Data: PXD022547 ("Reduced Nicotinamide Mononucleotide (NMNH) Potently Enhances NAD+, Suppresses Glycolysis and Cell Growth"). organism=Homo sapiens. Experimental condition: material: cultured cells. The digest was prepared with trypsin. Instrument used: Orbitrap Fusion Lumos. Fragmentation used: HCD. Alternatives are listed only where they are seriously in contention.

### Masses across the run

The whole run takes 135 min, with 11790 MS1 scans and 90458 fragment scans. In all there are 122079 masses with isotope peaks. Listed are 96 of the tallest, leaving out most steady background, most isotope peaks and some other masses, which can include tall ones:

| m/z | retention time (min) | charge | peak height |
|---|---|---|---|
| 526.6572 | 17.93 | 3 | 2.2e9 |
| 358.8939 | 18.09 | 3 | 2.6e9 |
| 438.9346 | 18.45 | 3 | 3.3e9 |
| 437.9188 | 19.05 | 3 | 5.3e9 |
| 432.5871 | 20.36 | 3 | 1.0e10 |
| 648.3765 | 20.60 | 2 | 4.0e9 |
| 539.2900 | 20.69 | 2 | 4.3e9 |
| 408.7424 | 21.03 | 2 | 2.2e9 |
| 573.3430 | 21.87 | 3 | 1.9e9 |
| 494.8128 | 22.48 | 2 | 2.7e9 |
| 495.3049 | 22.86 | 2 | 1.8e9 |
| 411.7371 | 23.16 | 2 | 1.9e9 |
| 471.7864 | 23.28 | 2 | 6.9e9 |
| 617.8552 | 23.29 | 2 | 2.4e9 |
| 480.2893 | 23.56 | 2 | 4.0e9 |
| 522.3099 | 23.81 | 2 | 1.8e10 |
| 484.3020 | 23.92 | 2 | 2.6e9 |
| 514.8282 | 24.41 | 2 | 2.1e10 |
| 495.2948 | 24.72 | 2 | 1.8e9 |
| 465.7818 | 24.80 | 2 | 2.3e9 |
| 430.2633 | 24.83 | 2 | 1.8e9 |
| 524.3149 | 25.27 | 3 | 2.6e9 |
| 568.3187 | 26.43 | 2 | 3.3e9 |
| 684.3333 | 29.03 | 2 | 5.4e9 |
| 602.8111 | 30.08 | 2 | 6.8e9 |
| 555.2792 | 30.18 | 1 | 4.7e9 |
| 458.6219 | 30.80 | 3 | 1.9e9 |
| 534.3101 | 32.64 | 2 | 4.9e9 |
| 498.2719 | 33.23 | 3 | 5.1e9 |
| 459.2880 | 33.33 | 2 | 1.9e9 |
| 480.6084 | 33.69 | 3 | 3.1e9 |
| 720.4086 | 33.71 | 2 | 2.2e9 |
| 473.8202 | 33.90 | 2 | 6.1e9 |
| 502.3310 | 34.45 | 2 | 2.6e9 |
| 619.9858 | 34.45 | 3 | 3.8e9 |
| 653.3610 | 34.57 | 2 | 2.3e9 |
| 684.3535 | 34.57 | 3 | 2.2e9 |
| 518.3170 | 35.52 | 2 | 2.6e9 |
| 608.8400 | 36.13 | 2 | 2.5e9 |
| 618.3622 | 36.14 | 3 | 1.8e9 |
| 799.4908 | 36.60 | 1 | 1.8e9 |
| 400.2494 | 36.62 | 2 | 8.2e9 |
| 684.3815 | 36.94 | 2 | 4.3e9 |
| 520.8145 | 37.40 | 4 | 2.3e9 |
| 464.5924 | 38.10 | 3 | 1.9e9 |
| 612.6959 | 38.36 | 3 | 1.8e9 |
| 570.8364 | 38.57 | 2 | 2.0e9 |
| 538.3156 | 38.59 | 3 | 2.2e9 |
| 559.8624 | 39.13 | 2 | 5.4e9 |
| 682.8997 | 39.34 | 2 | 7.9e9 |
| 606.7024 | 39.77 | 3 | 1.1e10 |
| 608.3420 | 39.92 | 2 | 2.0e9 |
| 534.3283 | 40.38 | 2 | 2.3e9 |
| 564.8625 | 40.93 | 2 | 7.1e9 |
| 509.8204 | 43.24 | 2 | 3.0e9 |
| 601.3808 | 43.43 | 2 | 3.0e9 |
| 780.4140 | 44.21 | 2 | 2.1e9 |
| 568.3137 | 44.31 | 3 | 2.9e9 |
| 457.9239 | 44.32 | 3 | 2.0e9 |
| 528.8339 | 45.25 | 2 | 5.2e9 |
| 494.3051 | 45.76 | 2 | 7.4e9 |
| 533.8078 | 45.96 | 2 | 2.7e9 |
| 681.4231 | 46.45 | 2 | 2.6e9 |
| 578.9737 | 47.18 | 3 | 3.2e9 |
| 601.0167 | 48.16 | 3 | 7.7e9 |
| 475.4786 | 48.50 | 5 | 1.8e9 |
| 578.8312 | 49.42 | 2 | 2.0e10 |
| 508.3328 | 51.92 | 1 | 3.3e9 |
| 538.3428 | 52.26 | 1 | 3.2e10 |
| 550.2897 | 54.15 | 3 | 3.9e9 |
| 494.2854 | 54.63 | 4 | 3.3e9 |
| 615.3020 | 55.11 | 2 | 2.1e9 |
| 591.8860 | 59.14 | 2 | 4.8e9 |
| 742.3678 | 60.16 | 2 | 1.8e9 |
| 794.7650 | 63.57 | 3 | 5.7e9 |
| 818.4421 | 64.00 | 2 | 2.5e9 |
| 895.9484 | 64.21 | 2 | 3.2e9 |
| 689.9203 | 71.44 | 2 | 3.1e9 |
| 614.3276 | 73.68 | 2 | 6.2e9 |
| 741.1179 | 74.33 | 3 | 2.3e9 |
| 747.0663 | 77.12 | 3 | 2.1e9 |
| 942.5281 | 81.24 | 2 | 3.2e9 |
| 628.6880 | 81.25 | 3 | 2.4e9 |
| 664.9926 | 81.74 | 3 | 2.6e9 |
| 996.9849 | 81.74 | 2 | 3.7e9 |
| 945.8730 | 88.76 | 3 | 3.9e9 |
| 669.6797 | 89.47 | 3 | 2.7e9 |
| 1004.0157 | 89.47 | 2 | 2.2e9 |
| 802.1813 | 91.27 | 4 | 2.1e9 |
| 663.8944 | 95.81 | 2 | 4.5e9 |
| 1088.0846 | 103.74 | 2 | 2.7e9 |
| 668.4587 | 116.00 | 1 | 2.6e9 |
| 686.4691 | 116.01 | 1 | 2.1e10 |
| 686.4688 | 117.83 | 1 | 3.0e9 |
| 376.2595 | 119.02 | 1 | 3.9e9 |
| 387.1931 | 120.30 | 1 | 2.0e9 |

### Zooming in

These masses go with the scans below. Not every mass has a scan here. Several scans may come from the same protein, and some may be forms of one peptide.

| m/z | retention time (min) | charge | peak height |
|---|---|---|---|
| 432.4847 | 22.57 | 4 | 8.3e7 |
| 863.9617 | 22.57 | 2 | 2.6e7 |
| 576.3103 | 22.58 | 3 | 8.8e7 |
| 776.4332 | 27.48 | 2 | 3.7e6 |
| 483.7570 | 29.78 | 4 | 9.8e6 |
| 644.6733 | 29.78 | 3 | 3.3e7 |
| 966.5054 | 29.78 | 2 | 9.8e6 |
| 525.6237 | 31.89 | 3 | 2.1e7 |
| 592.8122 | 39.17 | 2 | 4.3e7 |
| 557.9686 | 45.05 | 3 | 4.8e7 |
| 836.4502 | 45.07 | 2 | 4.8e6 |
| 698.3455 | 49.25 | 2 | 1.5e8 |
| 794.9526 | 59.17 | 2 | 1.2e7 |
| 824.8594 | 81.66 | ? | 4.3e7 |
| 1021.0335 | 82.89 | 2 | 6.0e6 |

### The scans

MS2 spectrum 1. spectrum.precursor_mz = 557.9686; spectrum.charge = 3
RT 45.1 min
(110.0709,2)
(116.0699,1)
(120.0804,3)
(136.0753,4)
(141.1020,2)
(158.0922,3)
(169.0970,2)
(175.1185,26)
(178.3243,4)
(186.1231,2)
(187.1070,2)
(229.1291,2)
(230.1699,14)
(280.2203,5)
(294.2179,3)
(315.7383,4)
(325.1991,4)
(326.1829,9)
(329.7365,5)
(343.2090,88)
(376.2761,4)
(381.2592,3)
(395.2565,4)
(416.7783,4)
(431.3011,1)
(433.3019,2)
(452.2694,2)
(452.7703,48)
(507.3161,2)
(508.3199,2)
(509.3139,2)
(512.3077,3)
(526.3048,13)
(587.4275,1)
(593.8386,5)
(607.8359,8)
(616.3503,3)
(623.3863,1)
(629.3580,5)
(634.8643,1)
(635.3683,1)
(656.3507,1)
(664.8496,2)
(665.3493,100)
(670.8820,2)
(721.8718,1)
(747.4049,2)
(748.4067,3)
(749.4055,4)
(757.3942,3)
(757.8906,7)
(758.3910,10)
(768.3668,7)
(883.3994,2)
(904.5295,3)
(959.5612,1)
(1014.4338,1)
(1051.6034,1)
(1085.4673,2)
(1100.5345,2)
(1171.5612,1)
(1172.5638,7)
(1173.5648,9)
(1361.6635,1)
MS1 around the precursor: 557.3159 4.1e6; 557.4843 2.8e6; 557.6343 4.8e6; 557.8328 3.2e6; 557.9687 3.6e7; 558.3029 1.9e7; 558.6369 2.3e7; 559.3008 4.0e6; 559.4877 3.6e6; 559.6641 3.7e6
Proposed peptide: [TMT6plex]-K[TMT6plex]AMDFYDPAR (99%)
Protein: Bifunctional 3'-phosphoadenosine 5'-phosphosulfate synthase 2 (PAPSS2, O95340)
Annotated peaks: {"120.08": "immonium F", "136.08": "immonium Y", "141.10": "int. PA-CO", "158.09": "y_1-NH3", "169.10": "int. PA", "175.12": "y_1", "229.13": "y_2-NH3", "230.17": "tag ion", "294.22": "b_1++", "325.20": "y_3-H2O", "326.18": "y_3-NH3", "329.74": "b_2++", "343.21": "y_3", "395.26": "b_3++", "452.77": "b_4++", "526.30": "b_5++", "587.43": "b_1", "607.84": "b_6++", "656.35": "b_7-H2O++", "665.35": "b_7++", "768.37": "y_6", "883.40": "y_7", "904.53": "b_4", "1014.43": "y_8", "1051.60": "b_5", "1085.47": "y_9"}

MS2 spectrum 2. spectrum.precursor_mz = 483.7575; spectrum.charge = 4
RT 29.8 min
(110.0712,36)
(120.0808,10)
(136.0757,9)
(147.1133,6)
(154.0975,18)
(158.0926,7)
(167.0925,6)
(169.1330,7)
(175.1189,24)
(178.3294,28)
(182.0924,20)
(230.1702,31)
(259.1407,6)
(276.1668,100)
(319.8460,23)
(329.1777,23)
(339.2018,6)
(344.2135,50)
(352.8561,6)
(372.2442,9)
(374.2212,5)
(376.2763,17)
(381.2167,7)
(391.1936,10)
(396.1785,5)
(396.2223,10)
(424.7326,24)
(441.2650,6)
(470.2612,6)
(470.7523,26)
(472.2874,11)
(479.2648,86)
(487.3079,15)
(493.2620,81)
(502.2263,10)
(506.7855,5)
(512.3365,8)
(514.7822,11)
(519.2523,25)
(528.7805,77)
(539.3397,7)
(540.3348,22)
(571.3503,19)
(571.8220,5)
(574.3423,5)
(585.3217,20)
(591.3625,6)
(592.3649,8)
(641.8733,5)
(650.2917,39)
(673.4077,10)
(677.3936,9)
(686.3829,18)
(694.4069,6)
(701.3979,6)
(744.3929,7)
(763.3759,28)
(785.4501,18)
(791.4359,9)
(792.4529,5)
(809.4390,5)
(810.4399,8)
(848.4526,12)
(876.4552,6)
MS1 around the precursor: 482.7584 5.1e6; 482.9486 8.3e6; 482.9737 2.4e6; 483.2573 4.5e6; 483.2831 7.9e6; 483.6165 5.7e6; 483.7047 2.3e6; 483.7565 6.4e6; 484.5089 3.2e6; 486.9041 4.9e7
Proposed peptide: [TMT6plex]-NPVHNGHALLMQDTR (99%)
Protein: Bifunctional 3'-phosphoadenosine 5'-phosphosulfate synthase 2 (PAPSS2, O95340)
Annotated peaks: {"110.07": "immonium H", "158.09": "y_1-NH3", "175.12": "y_1", "230.17": "tag ion", "259.14": "y_2-NH3", "276.17": "y_2", "329.18": "b_7+++", "339.20": "b_4++", "344.21": "b_1", "352.86": "b_8+++", "391.19": "y_3", "396.22": "b_5++", "424.73": "b_6++", "441.27": "b_2", "493.26": "b_7++", "502.23": "y_4-NH3", "512.34": "a_3", "519.25": "y_4", "528.78": "b_8++", "540.33": "b_3", "585.32": "b_9++", "650.29": "y_5", "677.39": "b_4", "763.38": "y_6", "791.44": "b_5", "848.45": "b_6", "876.46": "y_7"}

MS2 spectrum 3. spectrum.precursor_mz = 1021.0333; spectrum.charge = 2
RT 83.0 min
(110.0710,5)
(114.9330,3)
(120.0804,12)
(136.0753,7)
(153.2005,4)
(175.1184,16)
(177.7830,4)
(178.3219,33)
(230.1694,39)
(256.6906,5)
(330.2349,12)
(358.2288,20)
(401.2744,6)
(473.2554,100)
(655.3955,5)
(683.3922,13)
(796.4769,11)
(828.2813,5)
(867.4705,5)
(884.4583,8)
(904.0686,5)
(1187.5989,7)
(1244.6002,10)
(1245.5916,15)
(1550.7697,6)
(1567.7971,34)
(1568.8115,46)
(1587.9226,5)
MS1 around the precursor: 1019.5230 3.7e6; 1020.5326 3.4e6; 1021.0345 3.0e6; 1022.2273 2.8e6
Proposed peptide: none found

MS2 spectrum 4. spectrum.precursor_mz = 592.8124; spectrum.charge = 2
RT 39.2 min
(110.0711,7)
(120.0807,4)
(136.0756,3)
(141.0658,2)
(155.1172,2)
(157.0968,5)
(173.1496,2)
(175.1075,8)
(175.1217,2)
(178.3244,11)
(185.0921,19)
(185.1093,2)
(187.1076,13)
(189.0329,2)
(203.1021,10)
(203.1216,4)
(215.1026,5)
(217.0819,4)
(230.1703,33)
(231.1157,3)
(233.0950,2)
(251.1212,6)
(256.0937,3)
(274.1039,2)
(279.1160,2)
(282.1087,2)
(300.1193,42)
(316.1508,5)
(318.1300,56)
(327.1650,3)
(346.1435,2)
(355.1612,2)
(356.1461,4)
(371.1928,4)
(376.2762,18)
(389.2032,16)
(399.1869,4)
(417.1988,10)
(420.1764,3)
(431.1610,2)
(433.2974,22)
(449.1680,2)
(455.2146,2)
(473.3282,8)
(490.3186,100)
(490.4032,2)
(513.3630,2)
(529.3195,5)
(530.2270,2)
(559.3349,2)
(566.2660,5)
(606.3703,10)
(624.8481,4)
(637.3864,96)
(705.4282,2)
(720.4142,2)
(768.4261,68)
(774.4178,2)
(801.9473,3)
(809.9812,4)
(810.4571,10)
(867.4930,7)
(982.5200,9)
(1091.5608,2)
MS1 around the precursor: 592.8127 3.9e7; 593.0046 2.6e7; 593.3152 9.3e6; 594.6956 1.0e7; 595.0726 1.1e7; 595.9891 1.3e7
Proposed peptide: TTDVMFGGK[TMT6plex] (99%)
Protein: S-adenosylhomocysteine hydrolase-like protein 1 (AHCYL1, O43865)
Annotated peaks: {"120.08": "immonium F", "175.11": "a_2", "185.09": "b_2-H2O", "187.11": "int. DV-CO", "203.10": "b_2", "203.12": "int. VM-CO", "215.10": "int. DV", "217.08": "int. TD", "230.17": "tag ion", "231.12": "int. VM", "251.12": "int. MF-CO", "279.12": "int. MF", "300.12": "b_3-H2O", "316.15": "int. TDV", "318.13": "b_3", "346.14": "int. DVM", "376.28": "y_1", "389.20": "a_4", "399.19": "b_4-H2O", "417.20": "b_4", "433.30": "y_2", "490.32": "y_3", "530.23": "b_5-H2O", "637.39": "y_4", "768.43": "y_5", "867.49": "y_6", "982.52": "y_7"}

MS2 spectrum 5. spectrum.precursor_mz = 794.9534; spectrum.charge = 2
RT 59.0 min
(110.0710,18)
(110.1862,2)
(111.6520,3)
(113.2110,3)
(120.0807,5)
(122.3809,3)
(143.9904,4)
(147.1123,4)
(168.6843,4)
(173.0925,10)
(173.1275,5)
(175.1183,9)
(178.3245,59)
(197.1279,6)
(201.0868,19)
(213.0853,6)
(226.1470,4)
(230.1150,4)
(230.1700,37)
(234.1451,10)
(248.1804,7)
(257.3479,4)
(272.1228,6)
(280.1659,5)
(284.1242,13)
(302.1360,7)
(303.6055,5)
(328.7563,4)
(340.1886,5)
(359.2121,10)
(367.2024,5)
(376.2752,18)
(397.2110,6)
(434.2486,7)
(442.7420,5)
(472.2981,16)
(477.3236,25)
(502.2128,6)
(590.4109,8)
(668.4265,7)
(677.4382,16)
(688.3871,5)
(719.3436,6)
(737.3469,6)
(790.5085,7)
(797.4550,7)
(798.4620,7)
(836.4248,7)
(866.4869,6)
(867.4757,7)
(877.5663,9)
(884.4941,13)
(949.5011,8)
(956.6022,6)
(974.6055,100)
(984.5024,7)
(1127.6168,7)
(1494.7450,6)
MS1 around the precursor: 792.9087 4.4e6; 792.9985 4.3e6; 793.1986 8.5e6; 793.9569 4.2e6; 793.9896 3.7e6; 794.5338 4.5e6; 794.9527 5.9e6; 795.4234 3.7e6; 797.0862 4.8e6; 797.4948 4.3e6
Proposed peptide: AEAETLPSLSITK[TMT6plex] (99%)
Protein: Bifunctional 3'-phosphoadenosine 5'-phosphosulfate synthase 2 (PAPSS2, O95340)
Annotated peaks: {"173.09": "a_2", "201.09": "b_2", "230.17": "tag ion", "272.12": "b_3", "284.12": "int. AET-H2O", "302.14": "int. AET", "376.28": "y_1", "477.32": "y_2", "502.21": "b_5", "590.41": "y_3", "677.44": "y_4", "956.60": "y_7-H2O", "974.61": "y_7"}

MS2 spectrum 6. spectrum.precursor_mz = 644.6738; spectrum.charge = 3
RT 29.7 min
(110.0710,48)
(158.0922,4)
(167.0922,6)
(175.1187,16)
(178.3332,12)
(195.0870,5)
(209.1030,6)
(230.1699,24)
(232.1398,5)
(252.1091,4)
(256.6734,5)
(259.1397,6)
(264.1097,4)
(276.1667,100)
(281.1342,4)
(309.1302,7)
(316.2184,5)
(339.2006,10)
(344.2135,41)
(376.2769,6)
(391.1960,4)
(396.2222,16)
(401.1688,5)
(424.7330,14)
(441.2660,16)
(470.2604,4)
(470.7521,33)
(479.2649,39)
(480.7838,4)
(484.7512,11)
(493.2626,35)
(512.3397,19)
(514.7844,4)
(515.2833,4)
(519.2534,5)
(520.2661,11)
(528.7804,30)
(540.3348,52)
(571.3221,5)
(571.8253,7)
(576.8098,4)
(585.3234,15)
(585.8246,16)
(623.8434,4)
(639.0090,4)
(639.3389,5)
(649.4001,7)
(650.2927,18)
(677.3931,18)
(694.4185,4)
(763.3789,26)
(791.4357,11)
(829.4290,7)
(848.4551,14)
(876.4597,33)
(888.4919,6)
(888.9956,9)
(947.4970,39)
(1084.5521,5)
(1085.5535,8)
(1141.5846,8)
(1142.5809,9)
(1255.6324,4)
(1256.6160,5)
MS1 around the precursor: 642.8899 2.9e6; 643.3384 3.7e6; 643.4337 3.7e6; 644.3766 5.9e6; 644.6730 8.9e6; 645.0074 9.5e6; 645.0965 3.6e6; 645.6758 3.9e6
The same neutral mass as scan 2, in a different charge state and at about the same time. The peaks in common include scan 2's b_9++, y_1, y_2, y_3, y_4, y_5, y_6 and y_7.
Proposed peptide: [TMT6plex]-NPVHNGHALLMQDTR (99%)
Protein: Bifunctional 3'-phosphoadenosine 5'-phosphosulfate synthase 2 (PAPSS2, O95340)
Annotated peaks: {"110.07": "immonium H", "158.09": "y_1-NH3", "167.09": "int. GH-CO", "175.12": "y_1", "195.09": "int. GH", "209.10": "int. HA", "230.17": "tag ion", "252.11": "int. HN", "259.14": "y_2-NH3", "276.17": "y_2", "309.13": "int. HNG", "316.22": "a_1", "339.20": "b_4++", "344.21": "b_1", "391.20": "y_3", "396.22": "b_5++", "424.73": "b_6++", "441.27": "b_2", "484.75": "b_7-NH3++", "493.26": "b_7++", "512.34": "a_3", "519.25": "y_4", "520.27": "b_8-NH3++", "528.78": "b_8++", "540.33": "b_3", "576.81": "b_9-NH3++", "585.32": "b_9++", "585.82": "b_9++ iso1", "649.40": "a_4", "650.29": "y_5", "677.39": "b_4", "763.38": "y_6", "791.44": "b_5", "848.46": "b_6", "876.46": "y_7", "947.50": "y_8", "1084.55": "y_9", "1141.58": "y_10", "1142.58": "y_10 iso1", "1255.63": "y_11"}

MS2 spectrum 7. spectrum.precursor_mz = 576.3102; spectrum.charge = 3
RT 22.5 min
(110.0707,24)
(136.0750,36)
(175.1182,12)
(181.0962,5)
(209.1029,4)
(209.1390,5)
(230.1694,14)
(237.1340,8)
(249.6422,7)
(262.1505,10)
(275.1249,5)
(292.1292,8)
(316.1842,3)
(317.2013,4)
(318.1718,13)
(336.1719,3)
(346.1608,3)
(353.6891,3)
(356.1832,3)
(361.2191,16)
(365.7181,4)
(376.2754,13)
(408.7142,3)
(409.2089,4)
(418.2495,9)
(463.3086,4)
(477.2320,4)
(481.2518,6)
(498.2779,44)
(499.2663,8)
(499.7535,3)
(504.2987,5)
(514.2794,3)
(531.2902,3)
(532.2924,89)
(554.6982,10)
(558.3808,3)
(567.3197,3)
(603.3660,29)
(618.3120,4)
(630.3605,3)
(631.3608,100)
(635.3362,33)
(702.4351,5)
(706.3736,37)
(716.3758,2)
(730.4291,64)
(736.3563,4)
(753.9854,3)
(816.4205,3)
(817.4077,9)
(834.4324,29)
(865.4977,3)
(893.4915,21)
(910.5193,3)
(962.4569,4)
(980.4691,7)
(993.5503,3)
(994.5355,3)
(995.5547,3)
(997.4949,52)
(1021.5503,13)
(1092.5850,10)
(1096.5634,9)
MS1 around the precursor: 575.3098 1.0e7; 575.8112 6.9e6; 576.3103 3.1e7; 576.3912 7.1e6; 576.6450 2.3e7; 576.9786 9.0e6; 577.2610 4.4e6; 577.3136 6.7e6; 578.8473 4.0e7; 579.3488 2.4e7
Proposed peptide: [TMT6plex]-STNVVYQAHHVSR (99%)
Protein: Bifunctional 3'-phosphoadenosine 5'-phosphosulfate synthase 2 (PAPSS2, O95340)
Annotated peaks: {"110.07": "immonium H", "136.08": "immonium Y", "175.12": "y_1", "209.10": "int. AH", "209.14": "int. HV-CO", "230.17": "tag ion", "237.13": "int. HV", "249.64": "y_4++", "262.15": "y_2", "275.12": "int. HH", "292.13": "int. YQ", "317.20": "b_1", "318.17": "y_5++", "346.16": "int. AHH", "353.69": "y_6++", "361.22": "y_3", "408.71": "y_7-H2O++", "409.21": "y_7-NH3++", "418.25": "b_2", "481.25": "y_4-NH3", "498.28": "y_4", "504.30": "a_3", "514.28": "b_3-H2O", "532.29": "b_3", "603.37": "a_4", "618.31": "y_5-NH3", "631.36": "b_4", "635.34": "y_5", "702.44": "a_5", "706.37": "y_6", "730.43": "b_5", "816.42": "y_7-H2O", "817.41": "y_7-NH3", "834.43": "y_7", "865.50": "a_6", "893.49": "b_6", "980.47": "y_8-NH3", "993.55": "a_7", "997.49": "y_8", "1021.55": "b_7", "1092.59": "b_8", "1096.56": "y_9"}

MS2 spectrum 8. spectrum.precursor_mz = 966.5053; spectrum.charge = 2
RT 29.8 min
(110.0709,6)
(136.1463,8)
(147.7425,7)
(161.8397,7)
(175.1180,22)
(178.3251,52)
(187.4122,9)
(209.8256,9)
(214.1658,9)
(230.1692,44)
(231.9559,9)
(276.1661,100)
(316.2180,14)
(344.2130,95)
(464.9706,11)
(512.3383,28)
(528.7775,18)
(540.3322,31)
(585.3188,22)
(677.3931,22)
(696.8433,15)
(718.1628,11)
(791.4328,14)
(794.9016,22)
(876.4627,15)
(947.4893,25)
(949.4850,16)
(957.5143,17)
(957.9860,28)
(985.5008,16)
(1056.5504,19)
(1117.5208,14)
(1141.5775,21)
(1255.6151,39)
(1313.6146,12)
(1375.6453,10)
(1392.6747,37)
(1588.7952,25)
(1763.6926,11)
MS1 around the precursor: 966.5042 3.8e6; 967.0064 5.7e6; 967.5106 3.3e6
Same neutral mass as scan 6, in a different charge state and at about the same time. Recurring here: scan 6's b_8++, b_9++, y_1, y_2, y_7, y_8, y_10 and y_11.
Proposed peptide: [TMT6plex]-NPVHNGHALLMQDTR (99%)
Protein: Bifunctional 3'-phosphoadenosine 5'-phosphosulfate synthase 2 (PAPSS2, O95340)
Annotated peaks: {"110.07": "immonium H", "175.12": "y_1", "230.17": "tag ion", "276.17": "y_2", "316.22": "a_1", "344.21": "b_1", "512.34": "a_3", "528.78": "b_8++", "540.33": "b_3", "585.32": "b_9++", "677.39": "b_4", "696.84": "y_12++", "791.43": "b_5", "794.90": "y_14++", "876.46": "y_7", "947.49": "y_8", "957.51": "a_7", "957.99": "parent-NH3++", "985.50": "b_7", "1056.55": "b_8", "1141.58": "y_10", "1255.62": "y_11", "1375.65": "y_12-NH3", "1392.67": "y_12", "1588.80": "y_14"}

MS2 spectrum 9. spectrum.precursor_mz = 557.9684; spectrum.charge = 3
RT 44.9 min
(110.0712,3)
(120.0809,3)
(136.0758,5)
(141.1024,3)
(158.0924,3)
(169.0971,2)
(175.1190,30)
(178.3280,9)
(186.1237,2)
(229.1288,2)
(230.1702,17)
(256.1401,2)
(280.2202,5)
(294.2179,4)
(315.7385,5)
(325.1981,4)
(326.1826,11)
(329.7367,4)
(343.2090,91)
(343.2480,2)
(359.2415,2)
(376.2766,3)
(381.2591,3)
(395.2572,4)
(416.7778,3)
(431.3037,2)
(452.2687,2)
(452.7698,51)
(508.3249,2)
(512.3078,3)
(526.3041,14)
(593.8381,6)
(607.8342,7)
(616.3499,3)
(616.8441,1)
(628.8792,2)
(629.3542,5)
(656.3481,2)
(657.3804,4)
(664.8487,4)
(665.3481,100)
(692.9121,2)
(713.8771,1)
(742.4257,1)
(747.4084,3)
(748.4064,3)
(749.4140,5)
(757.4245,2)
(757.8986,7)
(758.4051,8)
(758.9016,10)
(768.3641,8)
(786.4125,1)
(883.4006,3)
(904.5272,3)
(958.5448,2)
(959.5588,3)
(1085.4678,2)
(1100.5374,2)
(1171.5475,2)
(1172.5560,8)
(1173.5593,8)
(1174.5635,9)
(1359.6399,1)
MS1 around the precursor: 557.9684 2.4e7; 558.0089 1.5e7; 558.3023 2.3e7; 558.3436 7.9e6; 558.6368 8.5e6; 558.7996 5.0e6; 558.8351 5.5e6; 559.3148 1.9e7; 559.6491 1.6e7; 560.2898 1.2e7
Same precursor as scan 1 and at about the same time. Shared peaks include scan 1's b_5++, b_6++, b_7++, y_1, y_3, y_6, y_7 and y_9.
Proposed peptide: [TMT6plex]-K[TMT6plex]AMDFYDPAR (99%)
Protein: Bifunctional 3'-phosphoadenosine 5'-phosphosulfate synthase 2 (PAPSS2, O95340)
Annotated peaks: {"120.08": "immonium F", "136.08": "immonium Y", "141.10": "int. PA-CO", "158.09": "y_1-NH3", "169.10": "int. PA", "175.12": "y_1", "229.13": "y_2-NH3", "230.17": "tag ion", "294.22": "b_1++", "325.20": "y_3-H2O", "326.18": "y_3-NH3", "329.74": "b_2++", "343.21": "y_3", "395.26": "b_3++", "452.77": "b_4++", "526.30": "b_5++", "607.83": "b_6++", "656.35": "b_7-H2O++", "665.35": "b_7++", "713.88": "b_8++", "768.36": "y_6", "883.40": "y_7", "904.53": "b_4", "1085.47": "y_9"}

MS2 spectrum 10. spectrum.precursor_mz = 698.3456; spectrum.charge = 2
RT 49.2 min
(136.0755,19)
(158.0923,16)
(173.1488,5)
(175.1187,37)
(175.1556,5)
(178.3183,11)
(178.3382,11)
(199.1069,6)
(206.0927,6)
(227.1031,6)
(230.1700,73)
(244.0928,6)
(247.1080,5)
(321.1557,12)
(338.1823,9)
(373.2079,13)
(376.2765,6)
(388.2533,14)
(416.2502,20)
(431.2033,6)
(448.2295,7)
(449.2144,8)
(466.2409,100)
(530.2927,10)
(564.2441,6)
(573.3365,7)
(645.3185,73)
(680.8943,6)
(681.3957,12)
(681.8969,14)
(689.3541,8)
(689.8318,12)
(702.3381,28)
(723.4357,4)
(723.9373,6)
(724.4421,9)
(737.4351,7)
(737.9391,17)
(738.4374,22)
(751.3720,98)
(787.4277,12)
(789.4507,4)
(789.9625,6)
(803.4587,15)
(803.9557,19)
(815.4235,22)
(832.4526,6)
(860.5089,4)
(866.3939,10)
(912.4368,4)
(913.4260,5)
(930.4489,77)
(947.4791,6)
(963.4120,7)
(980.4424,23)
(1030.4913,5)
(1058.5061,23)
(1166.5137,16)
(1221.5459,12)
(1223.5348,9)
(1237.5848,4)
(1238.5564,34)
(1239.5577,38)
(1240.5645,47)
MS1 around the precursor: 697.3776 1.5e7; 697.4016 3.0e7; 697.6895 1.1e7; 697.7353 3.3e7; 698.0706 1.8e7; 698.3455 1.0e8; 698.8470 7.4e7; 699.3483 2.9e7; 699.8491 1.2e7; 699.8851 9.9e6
Proposed peptide: [TMT6plex]-WNDGLDQYR (99%)
Protein: Bifunctional 3'-phosphoadenosine 5'-phosphosulfate synthase 2 (PAPSS2, O95340) (or a close relative)
Annotated peaks: {"136.08": "immonium Y", "158.09": "y_1-NH3", "175.12": "y_1", "230.17": "tag ion", "244.09": "int. DQ", "321.16": "y_2-NH3", "338.18": "y_2", "388.25": "a_1", "416.25": "b_1", "448.23": "y_3-H2O", "449.21": "y_3-NH3", "466.24": "y_3", "530.29": "b_2", "564.24": "y_4-NH3", "645.32": "b_3", "689.83": "parent-NH3++", "702.34": "b_4", "751.37": "y_6", "787.43": "a_5", "815.42": "b_5", "866.39": "y_7", "912.44": "b_6-H2O", "913.43": "b_6-NH3", "930.45": "b_6", "963.41": "y_8-NH3", "980.44": "y_8", "1058.51": "b_7"}

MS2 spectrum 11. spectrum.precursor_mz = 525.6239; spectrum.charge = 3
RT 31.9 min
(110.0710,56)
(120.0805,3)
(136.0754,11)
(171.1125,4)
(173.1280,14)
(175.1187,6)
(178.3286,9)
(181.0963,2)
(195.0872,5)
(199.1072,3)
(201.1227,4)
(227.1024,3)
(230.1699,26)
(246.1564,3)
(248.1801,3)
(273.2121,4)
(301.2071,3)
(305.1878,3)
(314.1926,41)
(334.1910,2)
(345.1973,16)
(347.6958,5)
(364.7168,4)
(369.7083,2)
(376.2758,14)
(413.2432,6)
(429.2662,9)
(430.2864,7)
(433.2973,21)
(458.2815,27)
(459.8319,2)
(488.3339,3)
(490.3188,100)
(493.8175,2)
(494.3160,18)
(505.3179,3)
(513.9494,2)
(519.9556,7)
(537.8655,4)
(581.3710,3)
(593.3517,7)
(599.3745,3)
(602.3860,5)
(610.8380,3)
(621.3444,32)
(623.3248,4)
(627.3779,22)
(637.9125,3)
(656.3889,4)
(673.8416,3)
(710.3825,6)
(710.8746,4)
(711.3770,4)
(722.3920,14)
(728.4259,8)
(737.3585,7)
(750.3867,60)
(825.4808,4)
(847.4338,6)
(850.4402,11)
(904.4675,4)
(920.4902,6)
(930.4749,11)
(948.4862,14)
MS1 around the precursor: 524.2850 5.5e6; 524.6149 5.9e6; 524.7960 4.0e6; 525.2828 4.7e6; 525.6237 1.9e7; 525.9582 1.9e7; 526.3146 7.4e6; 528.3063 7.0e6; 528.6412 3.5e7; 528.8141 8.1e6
Proposed peptide: [TMT6plex]-DLYEPTHGGK[TMT6plex] (99%)
Protein: Bifunctional 3'-phosphoadenosine 5'-phosphosulfate synthase 2 (PAPSS2, O95340)
Annotated peaks: {"110.07": "immonium H", "136.08": "immonium Y", "171.11": "int. PT-CO", "181.10": "int. PT-H2O", "195.09": "int. HG", "199.11": "int. PT", "227.10": "int. EP", "230.17": "tag ion", "314.19": "y_4++", "345.20": "b_1", "364.72": "y_5++", "376.28": "y_1", "413.24": "y_6++", "430.29": "a_2", "433.30": "y_2", "458.28": "b_2", "490.32": "y_3", "593.35": "a_3", "621.34": "b_3", "627.38": "y_4", "722.39": "a_4", "728.43": "y_5", "750.39": "b_4", "825.48": "y_6", "847.43": "b_5", "920.49": "a_6", "930.47": "b_6-H2O", "948.49": "b_6"}

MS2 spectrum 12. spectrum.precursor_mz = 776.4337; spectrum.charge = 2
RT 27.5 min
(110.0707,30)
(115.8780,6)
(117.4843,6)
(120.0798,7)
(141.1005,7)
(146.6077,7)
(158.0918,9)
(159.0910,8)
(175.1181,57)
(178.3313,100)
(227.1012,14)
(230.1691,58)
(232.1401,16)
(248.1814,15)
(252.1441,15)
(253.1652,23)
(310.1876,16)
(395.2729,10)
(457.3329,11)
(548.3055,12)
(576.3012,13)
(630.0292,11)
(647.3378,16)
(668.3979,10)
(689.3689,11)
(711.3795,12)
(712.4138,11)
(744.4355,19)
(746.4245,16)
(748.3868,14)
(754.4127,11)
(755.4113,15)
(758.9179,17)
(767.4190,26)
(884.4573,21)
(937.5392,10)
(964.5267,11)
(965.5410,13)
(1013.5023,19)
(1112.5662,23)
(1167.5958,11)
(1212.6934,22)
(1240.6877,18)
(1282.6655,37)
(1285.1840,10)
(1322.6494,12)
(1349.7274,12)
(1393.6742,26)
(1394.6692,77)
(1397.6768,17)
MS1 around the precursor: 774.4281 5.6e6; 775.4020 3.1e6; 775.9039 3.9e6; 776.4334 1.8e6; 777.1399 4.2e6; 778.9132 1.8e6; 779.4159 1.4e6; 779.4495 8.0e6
Proposed peptide: IRGIVEESVTGVHR (99%)
Protein: S-adenosylhomocysteine hydrolase-like protein 1 (AHCYL1, O43865)
Annotated peaks: {"110.07": "immonium H", "158.09": "y_1-NH3", "175.12": "y_1", "253.17": "b_2-NH3", "310.19": "b_3-NH3", "668.40": "b_6", "689.37": "b_13++", "711.38": "y_13-NH3++", "755.41": "y_7", "767.42": "parent-H2O++", "884.46": "y_8", "965.54": "b_9-H2O", "1013.50": "y_9", "1112.57": "y_10", "1212.69": "a_12", "1240.69": "b_12", "1282.67": "y_12"}

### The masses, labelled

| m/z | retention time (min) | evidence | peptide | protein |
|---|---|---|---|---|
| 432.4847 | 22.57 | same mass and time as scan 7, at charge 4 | [TMT6plex]-STNVVYQAHHVSR | PAPSS2 |
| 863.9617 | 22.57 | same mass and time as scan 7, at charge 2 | [TMT6plex]-STNVVYQAHHVSR | PAPSS2 |
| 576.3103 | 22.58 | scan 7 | [TMT6plex]-STNVVYQAHHVSR | PAPSS2 |
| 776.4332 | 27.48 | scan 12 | IRGIVEESVTGVHR | AHCYL1 |
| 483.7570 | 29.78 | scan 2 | [TMT6plex]-NPVHNGHALLMQDTR | PAPSS2 |
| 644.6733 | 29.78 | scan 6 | [TMT6plex]-NPVHNGHALLMQDTR | PAPSS2 |
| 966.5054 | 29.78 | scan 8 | [TMT6plex]-NPVHNGHALLMQDTR | PAPSS2 |
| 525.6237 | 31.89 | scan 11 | [TMT6plex]-DLYEPTHGGK[TMT6plex] | PAPSS2 |
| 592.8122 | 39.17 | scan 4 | TTDVMFGGK[TMT6plex] | AHCYL1 |
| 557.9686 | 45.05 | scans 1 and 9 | [TMT6plex]-K[TMT6plex]AMDFYDPAR | PAPSS2 |
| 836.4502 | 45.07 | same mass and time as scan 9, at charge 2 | [TMT6plex]-K[TMT6plex]AMDFYDPAR | PAPSS2 |
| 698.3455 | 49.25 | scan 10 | [TMT6plex]-WNDGLDQYR | PAPSS2 (or a close relative) |
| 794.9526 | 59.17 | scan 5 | AEAETLPSLSITK[TMT6plex] | PAPSS2 |
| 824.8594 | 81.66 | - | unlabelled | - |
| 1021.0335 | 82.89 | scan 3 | unlabelled | - |

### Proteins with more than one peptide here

- Scans 1, 2, 5, 6, 7, 8, 9, 10 and 11: 6 peptides of Bifunctional 3'-phosphoadenosine 5'-phosphosulfate synthase 2 (PAPSS2, O95340). These scans cover residues 15-27, 239-251, 379-387, 412-426, 525-534 and 560-569 of its 614 residues. 1 of the peptides could also come from a close relative.
- Scans 4 and 12: 2 peptides of S-adenosylhomocysteine hydrolase-like protein 1 (AHCYL1, O43865). These scans cover residues 248-261 and 304-312 of its 530 residues.